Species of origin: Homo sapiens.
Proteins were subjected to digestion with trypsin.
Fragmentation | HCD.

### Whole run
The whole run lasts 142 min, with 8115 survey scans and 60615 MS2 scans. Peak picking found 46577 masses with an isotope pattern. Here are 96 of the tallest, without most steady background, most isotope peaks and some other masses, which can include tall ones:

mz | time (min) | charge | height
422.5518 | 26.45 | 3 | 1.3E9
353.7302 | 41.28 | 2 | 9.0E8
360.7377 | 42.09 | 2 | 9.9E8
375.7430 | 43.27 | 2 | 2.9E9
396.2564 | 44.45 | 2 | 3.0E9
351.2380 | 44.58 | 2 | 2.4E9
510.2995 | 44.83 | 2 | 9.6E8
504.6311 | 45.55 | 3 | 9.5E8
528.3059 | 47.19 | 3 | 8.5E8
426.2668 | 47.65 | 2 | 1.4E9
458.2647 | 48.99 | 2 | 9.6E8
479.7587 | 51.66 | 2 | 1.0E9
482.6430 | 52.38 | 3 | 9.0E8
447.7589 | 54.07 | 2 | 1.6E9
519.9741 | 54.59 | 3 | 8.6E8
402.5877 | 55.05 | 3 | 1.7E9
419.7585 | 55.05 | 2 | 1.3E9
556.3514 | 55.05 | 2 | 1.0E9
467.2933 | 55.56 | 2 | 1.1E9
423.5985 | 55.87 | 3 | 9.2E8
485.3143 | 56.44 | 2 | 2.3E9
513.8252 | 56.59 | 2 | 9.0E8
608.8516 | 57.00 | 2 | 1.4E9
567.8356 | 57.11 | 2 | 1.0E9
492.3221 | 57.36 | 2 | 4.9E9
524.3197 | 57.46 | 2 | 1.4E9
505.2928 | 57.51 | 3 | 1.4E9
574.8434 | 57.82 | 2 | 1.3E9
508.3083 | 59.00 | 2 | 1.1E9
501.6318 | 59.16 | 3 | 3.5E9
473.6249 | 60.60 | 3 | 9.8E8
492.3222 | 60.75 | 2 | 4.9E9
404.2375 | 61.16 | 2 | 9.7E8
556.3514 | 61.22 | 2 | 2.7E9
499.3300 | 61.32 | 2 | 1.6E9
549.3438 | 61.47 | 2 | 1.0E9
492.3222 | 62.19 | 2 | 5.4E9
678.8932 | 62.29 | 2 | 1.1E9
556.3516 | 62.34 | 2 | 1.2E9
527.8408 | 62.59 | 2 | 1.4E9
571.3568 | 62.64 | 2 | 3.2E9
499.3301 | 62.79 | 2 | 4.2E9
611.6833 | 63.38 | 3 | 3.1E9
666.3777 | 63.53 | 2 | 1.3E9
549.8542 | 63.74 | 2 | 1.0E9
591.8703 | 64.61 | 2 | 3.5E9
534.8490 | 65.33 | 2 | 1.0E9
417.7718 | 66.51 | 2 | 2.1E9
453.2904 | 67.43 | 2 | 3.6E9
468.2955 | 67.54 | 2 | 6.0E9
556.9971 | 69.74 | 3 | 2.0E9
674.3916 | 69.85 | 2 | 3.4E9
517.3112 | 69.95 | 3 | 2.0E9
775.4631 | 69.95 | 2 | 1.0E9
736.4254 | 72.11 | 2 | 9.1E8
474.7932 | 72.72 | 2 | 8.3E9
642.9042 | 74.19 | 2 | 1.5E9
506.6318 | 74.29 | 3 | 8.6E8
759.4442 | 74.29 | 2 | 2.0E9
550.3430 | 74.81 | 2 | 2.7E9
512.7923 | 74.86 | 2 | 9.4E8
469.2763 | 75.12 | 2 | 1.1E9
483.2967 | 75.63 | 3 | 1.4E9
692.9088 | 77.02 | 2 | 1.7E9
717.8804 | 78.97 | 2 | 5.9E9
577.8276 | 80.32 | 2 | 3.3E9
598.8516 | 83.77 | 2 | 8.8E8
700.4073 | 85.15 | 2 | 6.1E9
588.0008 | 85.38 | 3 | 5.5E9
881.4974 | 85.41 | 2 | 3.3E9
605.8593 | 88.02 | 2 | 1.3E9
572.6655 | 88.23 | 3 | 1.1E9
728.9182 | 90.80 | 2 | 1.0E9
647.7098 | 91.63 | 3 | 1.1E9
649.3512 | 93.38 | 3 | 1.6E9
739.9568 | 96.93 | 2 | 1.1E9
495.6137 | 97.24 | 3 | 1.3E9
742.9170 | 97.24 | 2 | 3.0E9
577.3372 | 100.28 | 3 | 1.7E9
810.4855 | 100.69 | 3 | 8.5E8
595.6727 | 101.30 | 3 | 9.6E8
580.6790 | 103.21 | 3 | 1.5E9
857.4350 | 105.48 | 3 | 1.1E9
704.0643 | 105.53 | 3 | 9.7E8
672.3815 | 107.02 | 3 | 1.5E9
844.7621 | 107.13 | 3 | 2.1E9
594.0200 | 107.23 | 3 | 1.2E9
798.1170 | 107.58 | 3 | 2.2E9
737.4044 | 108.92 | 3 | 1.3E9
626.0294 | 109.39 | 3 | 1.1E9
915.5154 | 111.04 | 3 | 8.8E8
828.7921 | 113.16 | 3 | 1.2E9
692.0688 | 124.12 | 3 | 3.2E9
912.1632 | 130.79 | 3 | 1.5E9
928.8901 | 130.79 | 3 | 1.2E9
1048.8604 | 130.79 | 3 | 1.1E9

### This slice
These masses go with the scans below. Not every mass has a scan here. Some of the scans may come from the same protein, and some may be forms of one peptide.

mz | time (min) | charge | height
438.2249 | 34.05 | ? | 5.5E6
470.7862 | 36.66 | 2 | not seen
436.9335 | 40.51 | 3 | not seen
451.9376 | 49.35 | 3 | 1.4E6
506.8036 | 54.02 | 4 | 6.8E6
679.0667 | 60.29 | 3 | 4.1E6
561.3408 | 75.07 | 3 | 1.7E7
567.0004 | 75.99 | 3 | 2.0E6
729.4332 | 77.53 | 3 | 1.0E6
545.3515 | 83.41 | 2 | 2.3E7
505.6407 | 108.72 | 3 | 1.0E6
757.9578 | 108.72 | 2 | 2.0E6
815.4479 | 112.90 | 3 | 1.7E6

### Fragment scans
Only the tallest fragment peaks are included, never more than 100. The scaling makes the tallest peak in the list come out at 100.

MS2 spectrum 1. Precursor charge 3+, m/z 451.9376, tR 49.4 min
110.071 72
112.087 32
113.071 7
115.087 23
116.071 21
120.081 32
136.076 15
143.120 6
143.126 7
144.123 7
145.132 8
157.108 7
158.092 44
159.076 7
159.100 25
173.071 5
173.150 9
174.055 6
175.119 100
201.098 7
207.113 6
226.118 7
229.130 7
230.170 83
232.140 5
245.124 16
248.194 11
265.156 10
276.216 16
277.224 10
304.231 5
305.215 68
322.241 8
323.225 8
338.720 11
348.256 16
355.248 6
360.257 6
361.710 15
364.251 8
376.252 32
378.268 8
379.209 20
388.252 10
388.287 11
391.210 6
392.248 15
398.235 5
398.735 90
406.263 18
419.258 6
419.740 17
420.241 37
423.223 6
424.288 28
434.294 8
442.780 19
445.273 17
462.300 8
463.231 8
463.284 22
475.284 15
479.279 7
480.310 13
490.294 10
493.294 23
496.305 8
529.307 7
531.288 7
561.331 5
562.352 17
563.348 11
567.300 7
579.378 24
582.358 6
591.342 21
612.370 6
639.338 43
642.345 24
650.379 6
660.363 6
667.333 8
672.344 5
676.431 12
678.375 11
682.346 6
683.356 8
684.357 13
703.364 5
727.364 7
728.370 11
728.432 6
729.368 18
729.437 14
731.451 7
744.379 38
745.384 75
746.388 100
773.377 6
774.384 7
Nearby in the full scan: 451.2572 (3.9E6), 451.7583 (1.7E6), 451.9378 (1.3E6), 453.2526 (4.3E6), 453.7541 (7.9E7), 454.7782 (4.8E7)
Annotated peaks:
579.378	y2+ +QK[TMTpro]
676.431	y3+ +P
338.720	y3++
376.252	b1+ +[TMTpro]-A
463.284	b2+ +S
591.342	b3+ +Q
678.375	b4+ +S
434.294	y1-NH3+
562.352	y2-NH3+
445.273	b2-H2O+
660.363	b4-H2O+
348.256	a1+
563.348	a3+
650.379	a4+
305.215	tag ion
Call: [TMTpro]-ASQSPQK[TMTpro] (85%); something else (15%)
From: DISP complex protein LRCH3 (LRCH3, Q96II8)

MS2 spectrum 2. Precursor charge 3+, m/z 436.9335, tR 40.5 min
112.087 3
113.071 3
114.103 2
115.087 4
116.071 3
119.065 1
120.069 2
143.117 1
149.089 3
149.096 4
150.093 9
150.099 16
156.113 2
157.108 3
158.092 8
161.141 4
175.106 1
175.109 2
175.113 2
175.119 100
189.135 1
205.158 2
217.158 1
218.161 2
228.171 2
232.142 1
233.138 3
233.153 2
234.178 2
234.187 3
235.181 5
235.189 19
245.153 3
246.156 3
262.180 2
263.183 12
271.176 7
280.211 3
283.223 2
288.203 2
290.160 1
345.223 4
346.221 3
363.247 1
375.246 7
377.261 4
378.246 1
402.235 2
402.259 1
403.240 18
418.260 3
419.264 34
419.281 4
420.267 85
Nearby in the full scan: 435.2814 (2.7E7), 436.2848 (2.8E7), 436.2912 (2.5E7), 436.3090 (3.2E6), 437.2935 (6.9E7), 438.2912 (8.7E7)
Annotated peaks: -
Call: no reliable match

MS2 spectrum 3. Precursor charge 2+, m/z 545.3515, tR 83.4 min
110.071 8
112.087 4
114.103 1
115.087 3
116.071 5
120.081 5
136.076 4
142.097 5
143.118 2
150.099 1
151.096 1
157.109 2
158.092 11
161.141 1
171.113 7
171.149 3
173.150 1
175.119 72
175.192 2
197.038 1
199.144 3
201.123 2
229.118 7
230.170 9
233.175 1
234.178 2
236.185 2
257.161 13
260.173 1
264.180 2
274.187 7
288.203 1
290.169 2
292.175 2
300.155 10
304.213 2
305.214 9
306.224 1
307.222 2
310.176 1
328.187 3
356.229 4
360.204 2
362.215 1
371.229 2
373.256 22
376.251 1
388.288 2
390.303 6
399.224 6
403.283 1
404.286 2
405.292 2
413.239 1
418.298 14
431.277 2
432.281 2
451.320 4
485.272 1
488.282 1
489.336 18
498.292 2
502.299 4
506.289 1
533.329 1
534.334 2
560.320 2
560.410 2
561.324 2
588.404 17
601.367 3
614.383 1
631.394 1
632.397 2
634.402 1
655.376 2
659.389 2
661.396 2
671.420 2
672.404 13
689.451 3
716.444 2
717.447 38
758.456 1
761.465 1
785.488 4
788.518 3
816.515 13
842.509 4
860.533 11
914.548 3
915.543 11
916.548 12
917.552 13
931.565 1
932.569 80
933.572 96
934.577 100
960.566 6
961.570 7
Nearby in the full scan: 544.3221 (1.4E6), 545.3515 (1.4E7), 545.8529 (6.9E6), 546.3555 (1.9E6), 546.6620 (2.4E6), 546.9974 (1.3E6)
Annotated peaks:
175.119	y1+ +R
274.187	y2+ +V
373.256	y3+ +V
502.299	y4+ +E
601.367	y5+ +V
672.404	y6+ +A
418.298	b1+ +[TMTpro]-I
489.336	b2+ +A
588.404	b3+ +V
717.447	b4+ +E
816.515	b5+ +V
157.109	y1-H2O+
158.092	y1-NH3+
257.161	y2-NH3+
356.229	y3-NH3+
485.272	y4-NH3+
655.376	y6-NH3+
390.303	a1+
560.410	a3+
689.451	a4+
788.518	a5+
300.155	internal AVE
310.176	internal VEV-H2O
328.187	internal VEV
399.224	internal AVEV
112.087	imm. R-NH3
305.214	tag ion
Call: [TMTpro]-IAVEVVR (99%)
From: Iron-sulfur cluster transfer protein NUBPL (NUBPL, Q8TB37)

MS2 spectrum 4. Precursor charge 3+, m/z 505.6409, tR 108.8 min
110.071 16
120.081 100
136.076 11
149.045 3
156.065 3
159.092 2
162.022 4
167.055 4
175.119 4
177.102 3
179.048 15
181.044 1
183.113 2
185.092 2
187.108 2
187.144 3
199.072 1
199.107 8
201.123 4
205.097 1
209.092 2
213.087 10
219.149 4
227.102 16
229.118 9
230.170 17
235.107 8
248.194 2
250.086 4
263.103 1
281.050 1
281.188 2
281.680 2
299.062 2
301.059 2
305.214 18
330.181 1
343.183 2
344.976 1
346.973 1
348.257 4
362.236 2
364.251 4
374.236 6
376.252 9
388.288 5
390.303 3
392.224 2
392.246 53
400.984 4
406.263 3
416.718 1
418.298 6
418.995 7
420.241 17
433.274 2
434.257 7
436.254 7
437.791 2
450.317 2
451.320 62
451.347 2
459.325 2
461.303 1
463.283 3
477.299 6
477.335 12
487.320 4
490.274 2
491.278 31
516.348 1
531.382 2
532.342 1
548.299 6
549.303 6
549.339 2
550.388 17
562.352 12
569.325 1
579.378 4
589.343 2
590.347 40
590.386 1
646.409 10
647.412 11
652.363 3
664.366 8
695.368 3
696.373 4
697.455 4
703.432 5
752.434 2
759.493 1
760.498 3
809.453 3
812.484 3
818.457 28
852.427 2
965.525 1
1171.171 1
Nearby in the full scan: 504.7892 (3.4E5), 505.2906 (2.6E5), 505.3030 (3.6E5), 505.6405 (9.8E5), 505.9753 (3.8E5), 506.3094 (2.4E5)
Annotated peaks:
451.320	y1+ +K[TMTpro]
550.388	y2+ +V
697.455	y3+ +F
812.484	y4+ +D
463.283	y5++ +L
420.241	b1+ +[TMTpro]-D
491.278	b2+ +A
590.347	b3+ +V
703.432	b4+ +L
818.457	b5+ +D
965.525	b6+ +F
392.246	a1+
562.352	a3+
201.123	internal LD-CO
229.118	internal LD
235.107	internal DF-CO
263.103	internal DF
120.081	imm. F
305.214	tag ion
Call: [TMTpro]-DAVLDFVK[TMTpro] (99%)
From: DISP complex protein LRCH3 (LRCH3, Q96II8)

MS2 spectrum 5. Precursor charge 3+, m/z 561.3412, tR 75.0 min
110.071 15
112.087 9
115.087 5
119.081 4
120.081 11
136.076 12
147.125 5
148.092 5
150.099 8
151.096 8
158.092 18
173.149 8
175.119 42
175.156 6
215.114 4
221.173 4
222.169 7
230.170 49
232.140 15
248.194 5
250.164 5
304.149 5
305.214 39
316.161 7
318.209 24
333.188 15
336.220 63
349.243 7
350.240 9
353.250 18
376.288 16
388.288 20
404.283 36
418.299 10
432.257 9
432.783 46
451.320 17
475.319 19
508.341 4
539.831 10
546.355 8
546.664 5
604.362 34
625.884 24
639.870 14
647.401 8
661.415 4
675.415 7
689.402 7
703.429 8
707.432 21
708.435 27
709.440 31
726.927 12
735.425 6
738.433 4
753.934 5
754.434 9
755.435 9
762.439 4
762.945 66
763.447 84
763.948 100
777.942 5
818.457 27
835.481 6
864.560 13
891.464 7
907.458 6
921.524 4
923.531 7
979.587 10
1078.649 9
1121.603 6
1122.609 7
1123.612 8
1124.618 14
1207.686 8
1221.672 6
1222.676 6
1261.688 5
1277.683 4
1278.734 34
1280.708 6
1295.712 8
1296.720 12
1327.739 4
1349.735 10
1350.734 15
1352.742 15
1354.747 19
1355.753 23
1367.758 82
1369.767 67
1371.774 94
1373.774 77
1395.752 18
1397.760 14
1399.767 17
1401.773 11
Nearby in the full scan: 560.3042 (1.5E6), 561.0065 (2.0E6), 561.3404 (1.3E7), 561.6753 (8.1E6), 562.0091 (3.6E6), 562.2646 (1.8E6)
Annotated peaks:
175.119	y1+ +R
1078.649	y6+
539.831	y6++
1207.686	y7+ +E
1278.734	y8+ +A
639.870	y8++
404.283	b1+ +[TMTpro]-V
475.319	b2+ +A
604.362	b3+ +E
158.092	y1-NH3+
376.288	a1+
112.087	imm. R-NH3
305.214	tag ion
Call: [TMTpro]-VAEITK[TMTpro]EQR (90%)
From: DISP complex protein LRCH3 (LRCH3, Q96II8)

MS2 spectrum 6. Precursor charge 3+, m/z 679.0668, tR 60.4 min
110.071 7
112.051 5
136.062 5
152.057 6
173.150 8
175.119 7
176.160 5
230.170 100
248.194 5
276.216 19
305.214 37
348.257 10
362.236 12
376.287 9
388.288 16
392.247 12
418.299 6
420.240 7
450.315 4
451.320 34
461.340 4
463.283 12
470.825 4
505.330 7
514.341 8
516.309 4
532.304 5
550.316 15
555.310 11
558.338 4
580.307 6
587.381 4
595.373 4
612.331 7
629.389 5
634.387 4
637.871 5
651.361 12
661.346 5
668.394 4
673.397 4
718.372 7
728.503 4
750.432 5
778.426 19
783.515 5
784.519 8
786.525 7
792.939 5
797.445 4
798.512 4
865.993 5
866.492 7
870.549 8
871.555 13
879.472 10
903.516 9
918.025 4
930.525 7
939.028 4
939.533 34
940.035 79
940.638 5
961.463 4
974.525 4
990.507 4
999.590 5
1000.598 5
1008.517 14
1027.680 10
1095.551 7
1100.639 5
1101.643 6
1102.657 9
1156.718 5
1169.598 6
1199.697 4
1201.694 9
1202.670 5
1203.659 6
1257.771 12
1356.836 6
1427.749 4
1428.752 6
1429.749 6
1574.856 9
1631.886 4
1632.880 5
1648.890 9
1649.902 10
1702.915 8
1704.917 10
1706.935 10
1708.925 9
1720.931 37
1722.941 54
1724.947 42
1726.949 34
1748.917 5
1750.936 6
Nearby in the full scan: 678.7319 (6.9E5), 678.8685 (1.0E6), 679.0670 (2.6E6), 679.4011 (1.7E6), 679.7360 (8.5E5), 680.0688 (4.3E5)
Annotated peaks:
451.320	y1+ +K[TMTpro]
940.638	y3+ +GK[TMTpro]
470.825	y3++
1027.680	y4+ +S
514.341	y4++
1156.718	y5+ +E
1257.771	y6+ +T
629.389	y6++
1356.836	y7+ +V
362.236	b1+ +[TMTpro]-G
463.283	b2+ +T
550.316	b3+ +S
778.426	b5+ +EV
879.472	b6+ +T
1008.517	b7+ +E
1095.551	b8+ +S
792.939	b10++ +GK[TMTpro]
532.304	b3-H2O+
661.346	b4-H2O+
990.507	b7-H2O+
750.432	a5+
673.397	prec-NH3+++
305.214	tag ion
Call: [TMTpro]-GTSEVTESGK[TMTpro]K[TMTpro] (99%)
From: Triadin (TRDN, Q13061)

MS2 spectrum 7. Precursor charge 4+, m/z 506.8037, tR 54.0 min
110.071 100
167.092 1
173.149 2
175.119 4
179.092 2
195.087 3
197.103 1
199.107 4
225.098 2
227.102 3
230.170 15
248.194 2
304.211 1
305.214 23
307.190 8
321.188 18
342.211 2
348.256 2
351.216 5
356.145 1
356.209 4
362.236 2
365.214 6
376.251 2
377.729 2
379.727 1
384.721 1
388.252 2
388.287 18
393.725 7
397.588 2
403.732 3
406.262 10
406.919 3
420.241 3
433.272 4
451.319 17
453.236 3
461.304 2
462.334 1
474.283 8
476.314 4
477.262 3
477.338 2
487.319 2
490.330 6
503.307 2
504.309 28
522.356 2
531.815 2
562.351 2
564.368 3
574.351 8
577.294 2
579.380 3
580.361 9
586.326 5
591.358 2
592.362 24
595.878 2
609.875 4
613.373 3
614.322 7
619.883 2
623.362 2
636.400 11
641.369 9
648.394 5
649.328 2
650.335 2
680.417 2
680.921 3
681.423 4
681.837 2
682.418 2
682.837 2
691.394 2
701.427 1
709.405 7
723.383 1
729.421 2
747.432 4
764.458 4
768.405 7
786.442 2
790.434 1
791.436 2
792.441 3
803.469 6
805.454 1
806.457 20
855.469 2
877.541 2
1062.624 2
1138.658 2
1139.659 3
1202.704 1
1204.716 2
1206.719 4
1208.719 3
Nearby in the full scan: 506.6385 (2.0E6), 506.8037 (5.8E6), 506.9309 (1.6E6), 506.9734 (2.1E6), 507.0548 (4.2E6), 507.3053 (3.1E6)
Annotated peaks:
451.319	y1+ +K[TMTpro]
580.361	y2+ +E
709.405	y3+ +E
806.457	y4+ +P
403.732	y4++
619.883	y5++ +K[TMTpro]
648.394	y6++ +G
406.262	b1+ +[TMTpro]-T
592.362	b3+ +VS
729.421	b4+ +H
365.214	b4++
786.442	b5+ +G
393.725	b5++
609.875	b6++ +K[TMTpro]
406.919	b6+++
562.351	y2-H2O+
691.394	y3-H2O+
487.319	b2-H2O+
574.351	b3-H2O+
356.209	b4-H2O++
384.721	b5-H2O++
477.338	a2+
564.368	a3+
701.427	a4+
167.092	internal HG-CO
195.087	internal HG
197.103	internal SH-CO
199.107	internal PE-CO
225.098	internal SH
227.102	internal PE
356.145	internal PEE
462.334	internal GK[TMTpro]-CO
490.330	internal GK[TMTpro]
110.071	imm. H
305.214	tag ion
Call: [TMTpro]-TVSHGK[TMTpro]PEEK[TMTpro] (99%)
From: Triadin (TRDN, Q13061)

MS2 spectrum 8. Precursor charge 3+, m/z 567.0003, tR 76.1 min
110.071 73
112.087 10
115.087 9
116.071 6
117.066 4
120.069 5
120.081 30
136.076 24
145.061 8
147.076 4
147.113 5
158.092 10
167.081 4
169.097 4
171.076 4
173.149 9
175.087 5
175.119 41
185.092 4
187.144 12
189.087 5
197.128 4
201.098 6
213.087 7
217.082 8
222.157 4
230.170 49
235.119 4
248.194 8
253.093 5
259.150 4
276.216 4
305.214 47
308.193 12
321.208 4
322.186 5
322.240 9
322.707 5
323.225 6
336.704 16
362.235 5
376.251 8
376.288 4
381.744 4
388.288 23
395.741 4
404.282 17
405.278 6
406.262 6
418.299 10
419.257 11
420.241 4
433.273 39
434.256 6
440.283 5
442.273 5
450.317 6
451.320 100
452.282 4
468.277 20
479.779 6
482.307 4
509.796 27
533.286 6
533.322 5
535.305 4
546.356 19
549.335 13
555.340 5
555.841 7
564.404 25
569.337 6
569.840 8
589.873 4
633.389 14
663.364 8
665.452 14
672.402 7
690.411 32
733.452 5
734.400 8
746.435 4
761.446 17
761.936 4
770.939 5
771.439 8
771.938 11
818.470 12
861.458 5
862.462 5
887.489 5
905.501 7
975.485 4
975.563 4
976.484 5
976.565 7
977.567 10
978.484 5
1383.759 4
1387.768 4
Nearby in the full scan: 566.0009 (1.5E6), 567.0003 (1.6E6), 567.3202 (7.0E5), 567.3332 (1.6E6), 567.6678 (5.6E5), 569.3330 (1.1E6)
Annotated peaks:
451.320	y1+ +K[TMTpro]
564.404	y2+ +L
665.452	y3+ +T
433.273	b1+ +[TMTpro]-Q
546.356	b2+ +L
633.389	b3+ +S
690.411	b4+ +G
761.446	b5+ +A
818.470	b6+ +G
905.501	b7+ +S
672.402	b4-H2O+
887.489	b7-H2O+
405.278	a1+
733.452	a5+
305.214	tag ion
Call: [TMTpro]-QLSGAGSETLK[TMTpro] (99%)
From: Iron-sulfur cluster transfer protein NUBPL (NUBPL, Q8TB37)

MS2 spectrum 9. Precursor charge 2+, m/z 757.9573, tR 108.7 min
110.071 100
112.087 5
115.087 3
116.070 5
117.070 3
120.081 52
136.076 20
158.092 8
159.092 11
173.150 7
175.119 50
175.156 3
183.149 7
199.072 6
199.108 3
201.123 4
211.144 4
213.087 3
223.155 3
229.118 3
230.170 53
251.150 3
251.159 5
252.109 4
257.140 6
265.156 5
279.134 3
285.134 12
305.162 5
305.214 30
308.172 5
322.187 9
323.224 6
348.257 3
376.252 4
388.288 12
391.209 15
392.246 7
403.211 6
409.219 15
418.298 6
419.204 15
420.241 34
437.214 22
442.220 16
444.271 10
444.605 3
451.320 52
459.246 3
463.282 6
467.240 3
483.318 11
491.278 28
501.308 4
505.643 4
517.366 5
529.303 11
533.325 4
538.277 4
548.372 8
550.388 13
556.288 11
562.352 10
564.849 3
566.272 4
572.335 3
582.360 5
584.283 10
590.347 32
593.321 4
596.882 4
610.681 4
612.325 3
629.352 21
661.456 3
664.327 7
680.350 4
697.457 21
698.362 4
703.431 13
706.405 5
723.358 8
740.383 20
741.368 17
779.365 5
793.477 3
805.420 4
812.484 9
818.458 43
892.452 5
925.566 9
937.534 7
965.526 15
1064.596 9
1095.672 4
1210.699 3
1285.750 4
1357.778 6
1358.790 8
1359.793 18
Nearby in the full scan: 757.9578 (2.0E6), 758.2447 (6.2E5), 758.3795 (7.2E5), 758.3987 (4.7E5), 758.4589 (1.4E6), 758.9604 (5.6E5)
The same neutral mass as scan 4, in a different charge state and at about the same time. Recurring here: that scan's b4+, b5+, b6+, y1+, y2+, y3+, y4+ and y5++.
Annotated peaks:
451.320	y1+ +K[TMTpro]
550.388	y2+ +V
697.457	y3+ +F
812.484	y4+ +D
925.566	y5+ +L
463.282	y5++
1095.672	y7+ +AV
420.241	b1+ +[TMTpro]-D
491.278	b2+ +A
590.347	b3+ +V
703.431	b4+ +L
818.458	b5+ +D
965.526	b6+ +F
1064.596	b7+ +V
572.335	b3-H2O+
392.246	a1+
562.352	a3+
937.534	a6+
120.081	imm. F
305.214	tag ion
Call: [TMTpro]-DAVLDFVK[TMTpro] (99%)
From: DISP complex protein LRCH3 (LRCH3, Q96II8)

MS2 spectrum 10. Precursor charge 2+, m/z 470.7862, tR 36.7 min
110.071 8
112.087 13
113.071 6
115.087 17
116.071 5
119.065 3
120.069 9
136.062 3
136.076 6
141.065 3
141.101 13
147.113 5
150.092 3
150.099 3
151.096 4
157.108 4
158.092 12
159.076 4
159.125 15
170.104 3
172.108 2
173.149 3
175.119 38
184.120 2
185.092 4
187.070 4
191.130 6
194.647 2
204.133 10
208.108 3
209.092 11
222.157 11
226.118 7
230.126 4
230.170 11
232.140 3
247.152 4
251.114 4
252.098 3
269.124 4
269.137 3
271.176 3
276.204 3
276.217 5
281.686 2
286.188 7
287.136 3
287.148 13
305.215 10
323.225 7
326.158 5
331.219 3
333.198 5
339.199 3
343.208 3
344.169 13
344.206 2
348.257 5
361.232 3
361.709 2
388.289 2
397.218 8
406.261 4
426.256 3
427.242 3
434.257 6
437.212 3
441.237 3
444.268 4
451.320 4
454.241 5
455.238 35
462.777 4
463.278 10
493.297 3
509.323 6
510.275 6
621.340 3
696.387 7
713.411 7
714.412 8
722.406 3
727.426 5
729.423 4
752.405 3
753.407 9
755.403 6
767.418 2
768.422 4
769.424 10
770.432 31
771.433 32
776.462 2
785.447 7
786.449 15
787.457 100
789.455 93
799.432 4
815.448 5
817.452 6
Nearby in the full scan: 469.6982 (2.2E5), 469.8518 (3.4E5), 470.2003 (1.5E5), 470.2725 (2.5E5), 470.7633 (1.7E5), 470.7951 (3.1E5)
Annotated peaks: -
Call: unidentified

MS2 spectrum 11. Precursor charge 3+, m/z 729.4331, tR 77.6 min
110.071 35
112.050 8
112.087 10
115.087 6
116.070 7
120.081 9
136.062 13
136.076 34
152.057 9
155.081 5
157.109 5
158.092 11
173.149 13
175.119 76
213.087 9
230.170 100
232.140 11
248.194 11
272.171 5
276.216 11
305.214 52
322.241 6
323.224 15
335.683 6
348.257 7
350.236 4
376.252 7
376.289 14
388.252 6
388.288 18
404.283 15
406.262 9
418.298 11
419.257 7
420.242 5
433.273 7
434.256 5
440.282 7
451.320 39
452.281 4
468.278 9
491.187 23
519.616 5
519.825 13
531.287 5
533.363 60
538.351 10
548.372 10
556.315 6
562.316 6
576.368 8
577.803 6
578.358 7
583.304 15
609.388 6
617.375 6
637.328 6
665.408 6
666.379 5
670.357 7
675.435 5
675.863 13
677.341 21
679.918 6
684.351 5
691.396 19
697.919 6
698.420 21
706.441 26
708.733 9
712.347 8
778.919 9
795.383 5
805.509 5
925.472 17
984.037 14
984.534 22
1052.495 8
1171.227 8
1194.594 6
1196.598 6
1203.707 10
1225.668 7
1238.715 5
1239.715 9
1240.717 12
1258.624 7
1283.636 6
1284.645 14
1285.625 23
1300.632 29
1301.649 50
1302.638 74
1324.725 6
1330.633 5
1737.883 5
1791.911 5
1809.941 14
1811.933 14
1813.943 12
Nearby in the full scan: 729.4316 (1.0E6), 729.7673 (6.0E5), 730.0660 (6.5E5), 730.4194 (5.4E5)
Annotated peaks:
451.320	y1+ +K[TMTpro]
538.351	y2+ +S
609.388	y3+ +A
706.441	y4+ +P
805.509	y5+ +V
404.283	b1+ +[TMTpro]-V
519.825	b4++ +SK[TMTpro]D
691.396	b7++ +VED
376.289	a1+
305.214	tag ion
Call: [TMTpro]-VSK[TMTpro]DVEDVPASK[TMTpro] (90%)
From: Triadin (TRDN, Q13061)

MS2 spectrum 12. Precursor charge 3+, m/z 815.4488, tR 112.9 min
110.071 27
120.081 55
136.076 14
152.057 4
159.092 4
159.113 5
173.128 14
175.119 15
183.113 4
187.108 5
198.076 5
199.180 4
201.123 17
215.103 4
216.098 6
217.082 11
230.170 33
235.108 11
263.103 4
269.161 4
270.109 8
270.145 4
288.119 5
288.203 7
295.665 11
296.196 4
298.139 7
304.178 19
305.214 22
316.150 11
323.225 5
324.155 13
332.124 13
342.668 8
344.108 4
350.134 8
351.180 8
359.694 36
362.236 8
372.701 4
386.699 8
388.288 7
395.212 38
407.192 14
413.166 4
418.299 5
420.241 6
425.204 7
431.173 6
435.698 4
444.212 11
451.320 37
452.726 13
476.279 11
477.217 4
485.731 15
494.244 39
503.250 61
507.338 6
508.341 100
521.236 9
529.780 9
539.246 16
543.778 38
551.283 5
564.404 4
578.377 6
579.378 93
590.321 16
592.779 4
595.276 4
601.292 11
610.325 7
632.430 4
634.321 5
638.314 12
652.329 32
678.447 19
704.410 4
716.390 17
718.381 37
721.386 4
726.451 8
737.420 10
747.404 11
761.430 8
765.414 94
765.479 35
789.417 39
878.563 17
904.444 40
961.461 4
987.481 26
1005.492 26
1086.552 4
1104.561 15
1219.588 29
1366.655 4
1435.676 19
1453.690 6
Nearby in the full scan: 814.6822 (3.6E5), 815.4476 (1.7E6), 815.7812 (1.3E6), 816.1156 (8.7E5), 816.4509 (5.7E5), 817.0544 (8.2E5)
Annotated peaks:
451.320	y1+ +K[TMTpro]
508.341	y2+ +G
579.378	y3+ +A
678.447	y4+ +V
765.479	y5+ +S
878.563	y6+ +I
362.236	b1+ +[TMTpro]-G
476.279	b2+ +N
590.321	b3+ +N
718.381	b4+ +Q
789.417	b5+ +A
904.444	b6+ +D
1005.492	b7+ +T
1104.561	b8+ +V
1219.588	b9+ +D
1366.655	b10+ +F
1453.690	b11+ +S
987.481	b7-H2O+
1086.552	b8-H2O+
1435.676	b11-H2O+
270.109	internal ADT-H2O
288.119	internal ADT
298.139	internal DTV-H2O
316.150	internal DTV
332.124	internal DFS-H2O
350.134	internal DFS
120.081	imm. F
305.214	tag ion
Call: [TMTpro]-GNNQADTVDFSIISVAGK[TMTpro] (99%)
From: Mediator of RNA polymerase II transcription subunit 1 (MED1, Q15648)

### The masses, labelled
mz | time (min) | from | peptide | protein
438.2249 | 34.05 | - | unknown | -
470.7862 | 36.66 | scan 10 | unknown | -
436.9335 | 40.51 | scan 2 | unknown | -
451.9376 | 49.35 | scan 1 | [TMTpro]-ASQSPQK[TMTpro] | LRCH3
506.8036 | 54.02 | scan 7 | [TMTpro]-TVSHGK[TMTpro]PEEK[TMTpro] | TRDN
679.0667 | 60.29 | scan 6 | [TMTpro]-GTSEVTESGK[TMTpro]K[TMTpro] | TRDN
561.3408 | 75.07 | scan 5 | [TMTpro]-VAEITK[TMTpro]EQR | LRCH3
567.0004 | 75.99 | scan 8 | [TMTpro]-QLSGAGSETLK[TMTpro] | NUBPL
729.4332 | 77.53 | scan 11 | [TMTpro]-VSK[TMTpro]DVEDVPASK[TMTpro] | TRDN
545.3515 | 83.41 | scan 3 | [TMTpro]-IAVEVVR | NUBPL
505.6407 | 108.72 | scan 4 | [TMTpro]-DAVLDFVK[TMTpro] | LRCH3
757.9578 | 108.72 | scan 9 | [TMTpro]-DAVLDFVK[TMTpro] | LRCH3
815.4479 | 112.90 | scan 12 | [TMTpro]-GNNQADTVDFSIISVAGK[TMTpro] | MED1

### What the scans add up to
- Scans 1, 4, 5 and 9: 3 peptides of DISP complex protein LRCH3 (LRCH3, Q96II8). These scans cover residues 339-347, 503-510 and 513-519 of its 777 residues.
- Scans 3 and 8: 2 peptides of Iron-sulfur cluster transfer protein NUBPL (NUBPL, Q8TB37). These scans cover residues 36-46 and 306-312 of its 319 residues.
- Scans 6, 7 and 11: 3 peptides of Triadin (TRDN, Q13061). These scans cover residues 551-560, 603-613 and 657-668 of its 729 residues.